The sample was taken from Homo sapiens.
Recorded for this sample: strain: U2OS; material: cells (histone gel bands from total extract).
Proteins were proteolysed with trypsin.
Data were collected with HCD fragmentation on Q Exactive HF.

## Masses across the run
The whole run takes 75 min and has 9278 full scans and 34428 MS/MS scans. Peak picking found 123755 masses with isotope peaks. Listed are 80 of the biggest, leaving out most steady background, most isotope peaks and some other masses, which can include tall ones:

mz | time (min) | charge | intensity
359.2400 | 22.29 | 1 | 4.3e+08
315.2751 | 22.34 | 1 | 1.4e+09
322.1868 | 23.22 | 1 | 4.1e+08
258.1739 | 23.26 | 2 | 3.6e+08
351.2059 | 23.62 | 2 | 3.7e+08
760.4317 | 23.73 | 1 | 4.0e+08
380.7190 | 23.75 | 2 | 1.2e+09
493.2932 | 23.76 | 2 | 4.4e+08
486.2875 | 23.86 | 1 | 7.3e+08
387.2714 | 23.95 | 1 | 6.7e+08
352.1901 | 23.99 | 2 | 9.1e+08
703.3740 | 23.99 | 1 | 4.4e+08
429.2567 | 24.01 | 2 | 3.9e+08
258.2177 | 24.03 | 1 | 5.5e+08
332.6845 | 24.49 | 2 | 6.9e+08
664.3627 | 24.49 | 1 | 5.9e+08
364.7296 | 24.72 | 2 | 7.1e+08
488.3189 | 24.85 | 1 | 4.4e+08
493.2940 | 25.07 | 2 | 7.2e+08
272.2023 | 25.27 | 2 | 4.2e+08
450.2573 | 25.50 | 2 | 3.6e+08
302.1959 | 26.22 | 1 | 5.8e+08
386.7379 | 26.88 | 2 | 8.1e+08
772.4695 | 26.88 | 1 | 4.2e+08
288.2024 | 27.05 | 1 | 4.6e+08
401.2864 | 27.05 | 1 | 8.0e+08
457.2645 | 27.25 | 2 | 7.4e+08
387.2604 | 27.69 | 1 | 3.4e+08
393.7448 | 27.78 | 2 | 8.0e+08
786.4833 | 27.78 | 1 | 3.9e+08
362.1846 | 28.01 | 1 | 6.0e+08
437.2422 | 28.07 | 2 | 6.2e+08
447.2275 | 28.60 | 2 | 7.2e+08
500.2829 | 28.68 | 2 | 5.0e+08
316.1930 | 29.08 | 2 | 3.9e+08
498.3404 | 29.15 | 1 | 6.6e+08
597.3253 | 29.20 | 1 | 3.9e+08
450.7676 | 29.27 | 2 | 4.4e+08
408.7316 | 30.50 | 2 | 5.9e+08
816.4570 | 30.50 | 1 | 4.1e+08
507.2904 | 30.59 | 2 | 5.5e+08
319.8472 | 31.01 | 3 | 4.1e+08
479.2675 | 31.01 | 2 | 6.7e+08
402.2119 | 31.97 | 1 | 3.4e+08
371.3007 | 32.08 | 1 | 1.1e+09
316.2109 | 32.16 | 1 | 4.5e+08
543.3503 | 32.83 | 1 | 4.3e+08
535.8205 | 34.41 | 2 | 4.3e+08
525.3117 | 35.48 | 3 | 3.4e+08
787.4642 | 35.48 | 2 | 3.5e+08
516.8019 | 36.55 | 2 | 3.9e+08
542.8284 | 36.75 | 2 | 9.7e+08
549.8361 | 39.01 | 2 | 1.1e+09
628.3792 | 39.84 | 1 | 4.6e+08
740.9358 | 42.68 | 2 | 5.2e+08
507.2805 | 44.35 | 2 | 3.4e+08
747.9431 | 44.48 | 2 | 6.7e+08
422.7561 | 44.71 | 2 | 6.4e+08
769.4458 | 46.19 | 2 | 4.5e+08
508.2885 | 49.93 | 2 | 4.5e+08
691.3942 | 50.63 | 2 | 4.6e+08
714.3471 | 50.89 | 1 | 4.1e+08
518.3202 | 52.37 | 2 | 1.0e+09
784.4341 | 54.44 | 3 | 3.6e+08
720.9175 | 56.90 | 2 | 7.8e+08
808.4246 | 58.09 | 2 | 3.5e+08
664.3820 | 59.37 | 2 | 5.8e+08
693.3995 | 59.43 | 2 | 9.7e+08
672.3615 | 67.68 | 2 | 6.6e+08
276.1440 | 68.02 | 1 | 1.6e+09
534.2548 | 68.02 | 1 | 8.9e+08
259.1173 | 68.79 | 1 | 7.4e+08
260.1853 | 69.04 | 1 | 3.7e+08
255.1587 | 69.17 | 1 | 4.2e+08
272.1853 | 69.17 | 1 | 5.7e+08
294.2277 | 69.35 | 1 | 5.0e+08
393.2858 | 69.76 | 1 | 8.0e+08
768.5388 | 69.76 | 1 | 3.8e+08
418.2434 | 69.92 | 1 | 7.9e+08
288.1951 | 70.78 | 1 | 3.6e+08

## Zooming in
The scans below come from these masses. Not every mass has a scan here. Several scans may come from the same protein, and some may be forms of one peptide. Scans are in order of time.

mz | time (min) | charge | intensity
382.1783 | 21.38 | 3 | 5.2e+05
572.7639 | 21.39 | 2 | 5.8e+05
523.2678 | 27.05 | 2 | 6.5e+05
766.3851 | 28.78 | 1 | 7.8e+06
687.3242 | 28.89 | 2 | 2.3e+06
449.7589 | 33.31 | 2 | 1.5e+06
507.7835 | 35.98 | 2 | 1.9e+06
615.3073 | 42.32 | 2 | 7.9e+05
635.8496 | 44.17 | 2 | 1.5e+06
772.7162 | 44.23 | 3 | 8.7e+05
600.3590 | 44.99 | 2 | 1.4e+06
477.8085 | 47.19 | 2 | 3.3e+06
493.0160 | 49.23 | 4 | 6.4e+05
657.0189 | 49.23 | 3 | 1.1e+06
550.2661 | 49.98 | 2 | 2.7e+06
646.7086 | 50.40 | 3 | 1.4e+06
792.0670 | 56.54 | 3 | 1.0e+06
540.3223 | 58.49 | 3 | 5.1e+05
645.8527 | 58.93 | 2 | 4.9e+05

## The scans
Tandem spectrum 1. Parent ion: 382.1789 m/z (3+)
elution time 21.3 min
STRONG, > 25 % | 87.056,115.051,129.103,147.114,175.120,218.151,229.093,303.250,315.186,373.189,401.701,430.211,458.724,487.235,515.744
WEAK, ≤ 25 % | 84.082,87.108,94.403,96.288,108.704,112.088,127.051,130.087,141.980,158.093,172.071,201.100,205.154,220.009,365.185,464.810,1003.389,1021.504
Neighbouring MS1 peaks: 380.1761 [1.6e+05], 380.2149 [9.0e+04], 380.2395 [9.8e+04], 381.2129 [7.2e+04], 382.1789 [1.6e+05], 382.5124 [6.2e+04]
Best candidate: GGGGGGGGGGGGRER (confidence 99%)
Interpreted peaks: 87.056 a2 | 112.088 immonium R-17 | 115.051 b2 | 158.093 y1-17 | 172.071 b3 | 175.120 y1 | 201.100 a4 | 229.093 b4 | 373.189 y8^2 | 401.701 y9^2 | 430.211 y10^2 | 458.724 y11^2 | 487.235 y12^2 | 515.744 y13^2

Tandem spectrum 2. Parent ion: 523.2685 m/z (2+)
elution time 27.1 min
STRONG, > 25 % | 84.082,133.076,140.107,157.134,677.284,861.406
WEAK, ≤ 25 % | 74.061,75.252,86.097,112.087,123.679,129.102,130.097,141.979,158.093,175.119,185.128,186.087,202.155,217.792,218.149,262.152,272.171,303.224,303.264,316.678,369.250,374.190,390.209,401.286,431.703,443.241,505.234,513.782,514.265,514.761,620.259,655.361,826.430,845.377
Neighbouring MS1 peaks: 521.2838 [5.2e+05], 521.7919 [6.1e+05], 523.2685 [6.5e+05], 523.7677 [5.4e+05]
Best candidate: K(prop)K(prop)GDDQSR (confidence 70%) or (prop)-KK(prop)GDDQSR (confidence 20%)
Interpreted peaks (first sequence): 112.087 immonium R-17 | 157.134 a1 | 158.093 y1-17 | 175.119 y1 | 262.152 y2 | 369.250 b2 | 390.209 y3 | 505.234 y4 | 514.265 prec-18^2 | 514.761 prec-17^2 | 620.259 y5 | 677.284 y6 | 861.406 y7

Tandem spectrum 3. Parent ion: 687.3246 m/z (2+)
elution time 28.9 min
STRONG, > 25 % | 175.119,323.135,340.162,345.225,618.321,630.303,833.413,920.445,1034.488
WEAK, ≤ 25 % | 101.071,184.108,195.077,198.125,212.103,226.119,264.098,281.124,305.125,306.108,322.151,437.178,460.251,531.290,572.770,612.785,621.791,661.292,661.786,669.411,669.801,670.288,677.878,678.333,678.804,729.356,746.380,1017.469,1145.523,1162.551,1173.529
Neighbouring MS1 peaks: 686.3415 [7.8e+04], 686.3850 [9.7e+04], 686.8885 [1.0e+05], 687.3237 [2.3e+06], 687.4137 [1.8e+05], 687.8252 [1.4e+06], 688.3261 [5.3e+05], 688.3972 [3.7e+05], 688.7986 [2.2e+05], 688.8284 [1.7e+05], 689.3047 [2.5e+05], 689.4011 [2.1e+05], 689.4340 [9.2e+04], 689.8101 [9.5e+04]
Best candidate: NPQNSSQSADGLR (confidence 99%)
Interpreted peaks: 101.071 immonium Q | 175.119 y1 | 184.108 a2 | 195.077 b2-17 | 198.125 int(PQ-28) | 212.103 b2 | 226.119 int(PQ) | 322.151 b3-18 | 323.135 b3-17 | 340.162 b3 | 345.225 y3 | 437.178 b4-17 | 460.251 y4 | 531.290 y5 | 572.770 y11-18^2 | 618.321 y6 | 621.791 y12-17^2 | 630.303 y12^2 | 729.356 y7-17 | 746.380 y7 | 833.413 y8 | 920.445 y9 | 1017.469 y10-17 | 1034.488 y10 | 1145.523 y11-17 | 1162.551 y11

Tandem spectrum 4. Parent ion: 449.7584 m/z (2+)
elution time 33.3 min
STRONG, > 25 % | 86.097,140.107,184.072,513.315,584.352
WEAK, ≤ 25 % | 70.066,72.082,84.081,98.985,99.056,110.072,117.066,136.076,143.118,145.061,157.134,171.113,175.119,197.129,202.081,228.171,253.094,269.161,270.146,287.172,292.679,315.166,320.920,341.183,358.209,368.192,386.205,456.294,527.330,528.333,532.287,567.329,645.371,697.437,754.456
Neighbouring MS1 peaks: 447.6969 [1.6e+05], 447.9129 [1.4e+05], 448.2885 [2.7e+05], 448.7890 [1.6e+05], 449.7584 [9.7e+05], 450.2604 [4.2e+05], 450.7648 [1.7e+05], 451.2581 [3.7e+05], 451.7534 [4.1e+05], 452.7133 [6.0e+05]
Best candidate: GSGLAGPK(prop)R (confidence 85%)
Interpreted peaks: 70.066 immonium P | 86.097 immonium L/I | 117.066 a2 | 143.118 int(GL-28) | 145.061 b2 | 171.113 int(GL) | 175.119 y1 | 184.072 b3-18 | 202.081 b3 | 287.172 a4 | 292.679 y5^2 | 315.166 b4 | 358.209 a5 | 368.192 b5-18 | 386.205 b5 | 456.294 y3 | 513.315 y4 | 567.329 y5-17 | 584.352 y5 | 697.437 y6 | 754.456 y7

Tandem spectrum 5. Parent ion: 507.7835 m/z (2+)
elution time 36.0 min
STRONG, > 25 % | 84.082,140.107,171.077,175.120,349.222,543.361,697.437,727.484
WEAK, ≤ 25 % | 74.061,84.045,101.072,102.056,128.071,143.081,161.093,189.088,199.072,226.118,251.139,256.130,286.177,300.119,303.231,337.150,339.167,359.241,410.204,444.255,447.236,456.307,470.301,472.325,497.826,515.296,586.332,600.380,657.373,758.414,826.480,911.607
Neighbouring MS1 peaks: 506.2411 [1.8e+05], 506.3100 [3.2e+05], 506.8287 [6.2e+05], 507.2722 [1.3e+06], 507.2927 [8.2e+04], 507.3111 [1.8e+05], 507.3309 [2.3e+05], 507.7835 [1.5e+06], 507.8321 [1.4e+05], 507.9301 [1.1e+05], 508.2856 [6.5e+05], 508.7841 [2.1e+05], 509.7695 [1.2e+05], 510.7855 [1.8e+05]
Best candidate: TSEPQLK(prop)R (confidence 90%)
Interpreted peaks: 74.061 a1 | 84.045 immonium E-18 | 101.072 immonium Q | 102.056 immonium E | 161.093 a2 | 171.077 b2-18 | 175.120 y1 | 189.088 b2 | 226.118 int(PQ) | 300.119 b3-18 | 349.222 y5^2 | 359.241 y2 | 472.325 y3 | 600.380 y4 | 697.437 y5 | 826.480 y6

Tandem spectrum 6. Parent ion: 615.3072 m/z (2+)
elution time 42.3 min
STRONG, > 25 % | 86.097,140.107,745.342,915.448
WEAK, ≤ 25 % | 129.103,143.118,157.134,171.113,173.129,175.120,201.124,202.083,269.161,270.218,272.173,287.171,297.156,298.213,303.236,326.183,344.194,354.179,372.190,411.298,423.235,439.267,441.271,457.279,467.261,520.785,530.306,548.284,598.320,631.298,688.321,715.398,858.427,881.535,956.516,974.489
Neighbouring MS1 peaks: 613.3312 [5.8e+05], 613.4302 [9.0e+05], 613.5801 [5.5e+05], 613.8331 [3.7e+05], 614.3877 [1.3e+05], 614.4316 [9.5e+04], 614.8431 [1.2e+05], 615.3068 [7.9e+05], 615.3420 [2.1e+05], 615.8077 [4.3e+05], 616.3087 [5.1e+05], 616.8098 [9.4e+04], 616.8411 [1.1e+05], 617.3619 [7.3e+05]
Best candidate: GGSLGLGGGGGMGPR (confidence 99%)
Interpreted peaks: 86.097 immonium L/I | 143.118 int(LG-28) | 171.113 int(LG) | 173.129 int(SL-28) | 175.120 y1 | 201.124 int(SL) | 202.083 b3 | 272.173 y2 | 297.156 b4-18 | 344.194 a5 | 354.179 b5-18 | 372.190 b5 | 467.261 b6-18 | 631.298 y7 | 688.321 y8 | 745.342 y9 | 858.427 y10 | 915.448 y11

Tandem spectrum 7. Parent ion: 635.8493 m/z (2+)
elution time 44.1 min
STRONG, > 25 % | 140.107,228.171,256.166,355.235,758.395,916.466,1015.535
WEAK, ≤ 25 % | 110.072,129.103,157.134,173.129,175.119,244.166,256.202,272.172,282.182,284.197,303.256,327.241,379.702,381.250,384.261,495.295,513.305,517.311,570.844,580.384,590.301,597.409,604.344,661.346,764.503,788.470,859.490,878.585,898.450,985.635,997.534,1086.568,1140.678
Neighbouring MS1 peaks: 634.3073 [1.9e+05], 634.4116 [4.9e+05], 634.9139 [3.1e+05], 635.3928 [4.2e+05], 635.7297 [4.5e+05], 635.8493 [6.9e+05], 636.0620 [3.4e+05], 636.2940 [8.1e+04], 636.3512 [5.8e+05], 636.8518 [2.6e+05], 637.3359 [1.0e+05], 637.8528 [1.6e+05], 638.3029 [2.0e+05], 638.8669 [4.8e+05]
Best candidate: K(prop)AVGTPAGGGFPR (confidence 85%)
Interpreted peaks: 157.134 a1 | 175.119 y1 | 228.171 a2 | 256.166 b2 | 272.172 y2 | 327.241 a3 | 355.235 b3 | 379.702 y8^2 | 495.295 b5-18 | 513.305 b5 | 590.301 y6 | 661.346 y7 | 758.395 y8 | 898.450 y10-18 | 916.466 y10 | 1015.535 y11 | 1086.568 y12

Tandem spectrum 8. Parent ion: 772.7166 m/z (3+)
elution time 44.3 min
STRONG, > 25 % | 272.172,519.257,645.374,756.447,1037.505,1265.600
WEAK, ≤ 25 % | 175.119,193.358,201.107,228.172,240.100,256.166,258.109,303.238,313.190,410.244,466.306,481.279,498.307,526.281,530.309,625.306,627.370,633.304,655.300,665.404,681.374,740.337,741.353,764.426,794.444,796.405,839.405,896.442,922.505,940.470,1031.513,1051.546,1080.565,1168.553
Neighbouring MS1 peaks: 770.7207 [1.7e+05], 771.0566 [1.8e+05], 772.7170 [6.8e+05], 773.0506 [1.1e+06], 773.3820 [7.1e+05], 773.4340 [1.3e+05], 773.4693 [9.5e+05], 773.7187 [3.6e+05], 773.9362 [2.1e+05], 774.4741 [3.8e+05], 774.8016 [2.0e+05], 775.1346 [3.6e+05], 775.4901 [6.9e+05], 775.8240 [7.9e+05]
Best candidate: (prop)-KAGPAK(prop)EQEPMPTVDSHEPR (confidence 85%)
Interpreted peaks: 175.119 y1 | 228.172 a2 | 240.100 int(EQ-18) | 256.166 b2 | 258.109 int(EQ) | 272.172 y2 | 313.190 b3 | 410.244 b4 | 481.279 b5 | 519.257 y9^2 | 526.281 b9^2 | 625.306 y5 | 633.304 y11^2 | 665.404 b6 | 740.337 y6 | 794.444 b7 | 839.405 y7 | 922.505 b8 | 1037.505 y9 | 1051.546 b9 | 1168.553 y10 | 1265.600 y11

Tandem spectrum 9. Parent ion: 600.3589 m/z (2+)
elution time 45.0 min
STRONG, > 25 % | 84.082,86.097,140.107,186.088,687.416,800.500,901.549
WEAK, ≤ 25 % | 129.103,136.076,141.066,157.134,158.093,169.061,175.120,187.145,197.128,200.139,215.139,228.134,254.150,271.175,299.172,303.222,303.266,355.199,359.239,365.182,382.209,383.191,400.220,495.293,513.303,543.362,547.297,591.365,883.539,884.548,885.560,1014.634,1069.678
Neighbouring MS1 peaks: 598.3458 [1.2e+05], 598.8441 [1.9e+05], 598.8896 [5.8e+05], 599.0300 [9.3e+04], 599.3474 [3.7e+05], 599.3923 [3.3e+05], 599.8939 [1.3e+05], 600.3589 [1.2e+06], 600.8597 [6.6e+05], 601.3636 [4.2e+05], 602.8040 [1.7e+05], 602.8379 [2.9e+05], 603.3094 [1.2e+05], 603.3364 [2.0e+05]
Best candidate: ANITLSGK(prop)K(prop)R (confidence 90%)
Interpreted peaks: 86.097 immonium L/I | 158.093 a2 | 169.061 b2-17 | 175.120 y1 | 186.088 b2 | 187.145 int(IT-28) | 197.128 int(IT-18) | 200.139 int(NI-28) | 215.139 int(IT) | 228.134 int(NI) | 271.175 a3 | 299.172 b3 | 359.239 y2 | 382.209 b4-18 | 383.191 b4-17 | 400.220 b4 | 495.293 b5-18 | 513.303 b5 | 543.362 y3 | 687.416 y5 | 800.500 y6 | 883.539 y7-18 | 884.548 y7-18+i | 901.549 y7 | 1014.634 y8

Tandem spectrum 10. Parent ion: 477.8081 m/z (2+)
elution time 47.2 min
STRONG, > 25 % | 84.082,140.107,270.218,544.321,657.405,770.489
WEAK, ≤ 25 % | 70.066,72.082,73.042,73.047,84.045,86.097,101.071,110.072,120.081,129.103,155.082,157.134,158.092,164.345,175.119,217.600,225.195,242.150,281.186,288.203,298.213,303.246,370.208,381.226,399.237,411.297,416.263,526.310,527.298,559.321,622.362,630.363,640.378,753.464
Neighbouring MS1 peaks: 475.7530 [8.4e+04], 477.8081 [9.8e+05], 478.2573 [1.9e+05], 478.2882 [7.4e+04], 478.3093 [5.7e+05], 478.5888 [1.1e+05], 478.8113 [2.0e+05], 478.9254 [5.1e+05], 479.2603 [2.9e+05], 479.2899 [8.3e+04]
Best candidate: K(prop)LLQQIR (confidence 60%) or K(prop)LIQQLR (confidence 25%)
Interpreted peaks (first sequence): 84.045 immonium Q-17 | 86.097 immonium L/I | 101.071 immonium Q | 157.134 a1 | 158.092 y1-17 | 175.119 y1 | 242.150 int(LQ) | 270.218 a2 | 281.186 b2-17 | 288.203 y2 | 298.213 b2 | 370.208 int(LQQ) | 399.237 y3-17 | 411.297 b3 | 416.263 y3 | 526.310 y4-18 | 527.298 y4-17 | 544.321 y4 | 640.378 y5-17 | 657.405 y5 | 753.464 y6-17 | 770.489 y6

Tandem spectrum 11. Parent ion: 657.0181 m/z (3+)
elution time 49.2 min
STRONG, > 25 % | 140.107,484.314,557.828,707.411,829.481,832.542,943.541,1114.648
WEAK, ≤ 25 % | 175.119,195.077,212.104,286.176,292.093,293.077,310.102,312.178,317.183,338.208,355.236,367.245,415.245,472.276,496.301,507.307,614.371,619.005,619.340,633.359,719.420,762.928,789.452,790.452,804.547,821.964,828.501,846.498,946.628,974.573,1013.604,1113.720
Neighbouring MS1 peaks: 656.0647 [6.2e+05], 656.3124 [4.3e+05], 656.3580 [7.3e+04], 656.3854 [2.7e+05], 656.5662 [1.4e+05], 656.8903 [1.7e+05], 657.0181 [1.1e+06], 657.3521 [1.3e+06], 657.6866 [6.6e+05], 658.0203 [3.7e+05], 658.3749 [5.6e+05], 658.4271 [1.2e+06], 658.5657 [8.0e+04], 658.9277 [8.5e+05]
Best candidate: NPDTQWITK(prop)PVHK(prop)HR (confidence 90%)
Interpreted peaks: 175.119 y1 | 195.077 b2-17 | 212.104 b2 | 286.176 int(TK(prop)) | 310.102 b3-17 | 312.178 y2 | 317.183 y4^2 | 415.245 y6^2 | 496.301 y3 | 507.307 y7^2 | 557.828 y8^2 | 614.371 y9^2 | 619.005 y14^3 | 619.340 y14^3+i | 633.359 y4 | 707.411 y10^2 | 762.928 y11-17^2 | 821.964 y12^2 | 829.481 y6 | 1013.604 y7 | 1114.648 y8

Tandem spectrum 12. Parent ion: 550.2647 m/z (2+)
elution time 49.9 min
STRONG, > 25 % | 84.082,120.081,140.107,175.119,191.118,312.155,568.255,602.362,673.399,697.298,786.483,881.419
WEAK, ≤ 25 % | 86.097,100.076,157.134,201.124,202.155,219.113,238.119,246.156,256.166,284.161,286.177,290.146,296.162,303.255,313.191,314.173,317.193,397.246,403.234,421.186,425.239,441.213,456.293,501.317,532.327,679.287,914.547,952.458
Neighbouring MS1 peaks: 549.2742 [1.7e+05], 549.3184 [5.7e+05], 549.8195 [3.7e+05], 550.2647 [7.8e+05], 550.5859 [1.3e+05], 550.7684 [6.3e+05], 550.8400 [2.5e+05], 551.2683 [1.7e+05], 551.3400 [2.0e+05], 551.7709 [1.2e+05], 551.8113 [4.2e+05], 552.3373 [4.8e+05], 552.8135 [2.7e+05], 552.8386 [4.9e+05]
Best candidate: FAK(prop)EFMDR (confidence 90%)
Interpreted peaks: 120.081 immonium F | 175.119 y1 | 191.118 a2 | 219.113 b2 | 256.166 int(AK(prop)) | 286.177 int(K(prop)E-28) | 290.146 y2 | 296.162 int(K(prop)E-18) | 314.173 int(K(prop)E) | 403.234 b3 | 421.186 y3 | 441.213 y6^2 | 568.255 y4 | 679.287 y5-18 | 697.298 y5 | 881.419 y6 | 952.458 y7

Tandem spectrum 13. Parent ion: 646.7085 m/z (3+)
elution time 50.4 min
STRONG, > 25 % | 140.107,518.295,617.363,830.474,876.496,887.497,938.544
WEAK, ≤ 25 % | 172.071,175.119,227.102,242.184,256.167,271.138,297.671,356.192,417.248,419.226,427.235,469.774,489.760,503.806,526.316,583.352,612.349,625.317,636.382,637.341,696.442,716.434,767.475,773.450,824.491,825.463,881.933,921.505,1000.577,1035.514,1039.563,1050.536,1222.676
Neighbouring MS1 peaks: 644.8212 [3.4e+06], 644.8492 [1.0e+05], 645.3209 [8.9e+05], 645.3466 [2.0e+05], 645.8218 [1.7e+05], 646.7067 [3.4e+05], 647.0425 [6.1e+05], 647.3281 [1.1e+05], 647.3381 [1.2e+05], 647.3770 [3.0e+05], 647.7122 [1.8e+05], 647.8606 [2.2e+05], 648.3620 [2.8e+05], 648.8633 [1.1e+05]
Best candidate: IKVNGK(prop)AGNLGGGVVTIER (confidence 90%)
Interpreted peaks: 172.071 int(NG) | 175.119 y1 | 242.184 b2 | 256.167 int(K(prop)A) | 271.138 int(VNG) | 356.192 int(NGK(prop)) | 417.248 y3 | 469.774 b9^2 | 518.295 y4 | 526.316 b10^2 | 617.363 y5 | 696.442 b6 | 716.434 y6 | 767.475 b7 | 773.450 y7 | 824.491 b8 | 830.474 y8 | 887.497 y9 | 921.505 b9-17 | 938.544 b9 | 1000.577 y10 | 1222.676 b13

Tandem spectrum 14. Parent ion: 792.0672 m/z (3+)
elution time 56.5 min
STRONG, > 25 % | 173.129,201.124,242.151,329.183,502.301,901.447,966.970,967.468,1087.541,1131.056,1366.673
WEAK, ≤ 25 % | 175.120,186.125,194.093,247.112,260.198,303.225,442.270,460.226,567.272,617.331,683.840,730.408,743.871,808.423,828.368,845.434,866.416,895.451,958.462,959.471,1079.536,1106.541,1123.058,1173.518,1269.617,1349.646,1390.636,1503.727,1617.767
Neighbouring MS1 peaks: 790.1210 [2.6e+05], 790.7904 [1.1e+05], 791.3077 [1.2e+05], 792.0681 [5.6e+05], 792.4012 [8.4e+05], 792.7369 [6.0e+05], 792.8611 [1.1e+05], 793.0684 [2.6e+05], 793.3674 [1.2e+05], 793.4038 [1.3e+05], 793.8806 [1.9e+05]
Best candidate: ISGK(prop)MALNHPYFNDLDNQIK (confidence 90%)
Interpreted peaks: 173.129 a2 | 201.124 b2 | 242.151 int(GK(prop)) | 260.198 y2 | 329.183 int(SGK(prop)) | 442.270 b4 | 460.226 int(SGK(prop)M) | 502.301 y4 | 617.331 y5 | 683.840 y11^2 | 730.408 y6 | 845.434 y7 | 901.447 y15^2 | 958.462 y16-17^2 | 959.471 y8 | 966.970 y16^2 | 967.468 y16^2+i | 1087.541 y18^2 | 1106.541 y9 | 1131.056 y19^2 | 1269.617 y10 | 1349.646 y11-17 | 1366.673 y11 | 1503.727 y12 | 1617.767 y13

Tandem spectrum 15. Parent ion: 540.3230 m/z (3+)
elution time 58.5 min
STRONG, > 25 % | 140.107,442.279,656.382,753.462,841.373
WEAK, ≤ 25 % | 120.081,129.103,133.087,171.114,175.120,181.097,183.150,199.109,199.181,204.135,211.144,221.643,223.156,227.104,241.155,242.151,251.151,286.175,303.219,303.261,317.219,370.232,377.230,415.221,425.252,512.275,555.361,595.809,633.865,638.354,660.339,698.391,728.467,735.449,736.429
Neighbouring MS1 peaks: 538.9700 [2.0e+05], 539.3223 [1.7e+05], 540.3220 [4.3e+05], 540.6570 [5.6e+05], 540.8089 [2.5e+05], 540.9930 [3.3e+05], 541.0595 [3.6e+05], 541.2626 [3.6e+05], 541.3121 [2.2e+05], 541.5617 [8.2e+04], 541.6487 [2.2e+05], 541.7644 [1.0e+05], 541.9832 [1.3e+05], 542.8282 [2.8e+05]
Best candidate: IQTK(prop)EPLPTLPLGR (confidence 40%)
Interpreted peaks: 171.114 int(LG) | 175.120 y1 | 181.097 int(PT-18) | 183.150 int(PL-28) | 199.109 int(PT) | 211.144 int(PL) | 221.643 y4^2 | 227.104 int(EP) | 242.151 b2 | 286.175 int(TK(prop)) | 377.230 y7^2 | 415.221 int(TK(prop)E) | 425.252 y4-17 | 442.279 y4 | 512.275 int(TK(prop)EP) | 555.361 y5 | 638.354 b5-18 | 735.449 y7-18 | 736.429 y7-17 | 753.462 y7

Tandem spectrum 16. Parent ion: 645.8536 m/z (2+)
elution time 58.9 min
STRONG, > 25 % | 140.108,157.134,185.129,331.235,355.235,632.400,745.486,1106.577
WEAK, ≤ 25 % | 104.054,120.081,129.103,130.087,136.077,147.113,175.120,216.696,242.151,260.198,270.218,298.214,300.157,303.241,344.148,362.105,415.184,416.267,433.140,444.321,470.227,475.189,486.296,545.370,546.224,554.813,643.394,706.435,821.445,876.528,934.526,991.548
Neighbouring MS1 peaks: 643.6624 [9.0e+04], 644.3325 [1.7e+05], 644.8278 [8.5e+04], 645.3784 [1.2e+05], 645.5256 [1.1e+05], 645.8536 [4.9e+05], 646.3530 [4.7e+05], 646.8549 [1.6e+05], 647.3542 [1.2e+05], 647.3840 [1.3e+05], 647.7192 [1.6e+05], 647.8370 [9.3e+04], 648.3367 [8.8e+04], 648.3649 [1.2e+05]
Best candidate: ALDDMISTLK(prop)K (confidence 90%)
Interpreted peaks: 104.054 immonium M | 129.103 y1-18 | 130.087 y1-17 | 147.113 y1 | 157.134 a2 | 185.129 b2 | 270.218 int(LK(prop)-28) | 298.214 int(LK(prop)) | 300.157 b3 | 331.235 y2 | 344.148 int(LDD) | 362.105 int(DDM) | 415.184 b4 | 444.321 y3 | 475.189 int(LDDM) | 486.296 int(STLK(prop)) | 545.370 y4 | 546.224 b5 | 632.400 y5 | 745.486 y6 | 876.528 y7 | 991.548 y8 | 1106.577 y9

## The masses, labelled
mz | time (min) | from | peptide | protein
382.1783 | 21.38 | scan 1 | GGGGGGGGGGGGRER | U2AF1
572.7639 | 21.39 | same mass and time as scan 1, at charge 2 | GGGGGGGGGGGGRER | U2AF1
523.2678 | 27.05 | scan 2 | K(prop)K(prop)GDDQSR (site uncertain) | CCT3
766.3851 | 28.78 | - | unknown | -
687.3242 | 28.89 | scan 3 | NPQNSSQSADGLR | U2AF1
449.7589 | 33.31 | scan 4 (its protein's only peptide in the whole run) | GSGLAGPK(prop)R | WASF2 (rests on one peptide)
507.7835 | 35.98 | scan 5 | TSEPQLK(prop)R | C11orf98
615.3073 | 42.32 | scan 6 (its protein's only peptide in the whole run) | GGSLGLGGGGGMGPR | EFNB3 (rests on one peptide)
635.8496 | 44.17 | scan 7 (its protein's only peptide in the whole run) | K(prop)AVGTPAGGGFPR | ZFP36L1 (rests on one peptide)
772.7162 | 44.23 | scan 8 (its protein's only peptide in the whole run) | (prop)-KAGPAK(prop)EQEPMPTVDSHEPR | JPT2 (rests on one peptide)
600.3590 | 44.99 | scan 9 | ANITLSGK(prop)K(prop)R | C11orf98
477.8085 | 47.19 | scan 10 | K(prop)LLQQIR (I or L uncertain) | C11orf98 (or a close relative)
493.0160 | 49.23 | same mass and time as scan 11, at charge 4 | NPDTQWITK(prop)PVHK(prop)HR | RPL15
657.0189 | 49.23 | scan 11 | NPDTQWITK(prop)PVHK(prop)HR | RPL15
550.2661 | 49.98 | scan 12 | FAK(prop)EFMDR | GART
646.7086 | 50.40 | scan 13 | IKVNGK(prop)AGNLGGGVVTIER | RPL22
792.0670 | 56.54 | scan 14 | ISGK(prop)MALNHPYFNDLDNQIK | CDK1
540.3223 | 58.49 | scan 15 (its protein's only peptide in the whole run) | IQTK(prop)EPLPTLPLGR (only a guess) | HTRA2, if the peptide is right (rests on one peptide)
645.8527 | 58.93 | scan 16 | ALDDMISTLK(prop)K | CCT3

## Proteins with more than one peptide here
- Scans 1 and 3: 2 peptides of Splicing factor U2AF 35 kDa subunit (U2AF1, Q01081). These scans cover residues 54-66 and 212-226 of its 240 residues.
- Scans 2 and 16: 2 peptides of T-complex protein 1 subunit gamma (CCT3, P49368). These scans cover residues 129-139 and 528-535 of its 545 residues.
- Scans 5, 9 and 10: 3 peptides of Uncharacterized protein C11orf98 (C11orf98, E9PRG8). These scans cover residues 60-69, 71-77 and 97-104 of its 123 residues. 1 of the peptides could also come from a close relative.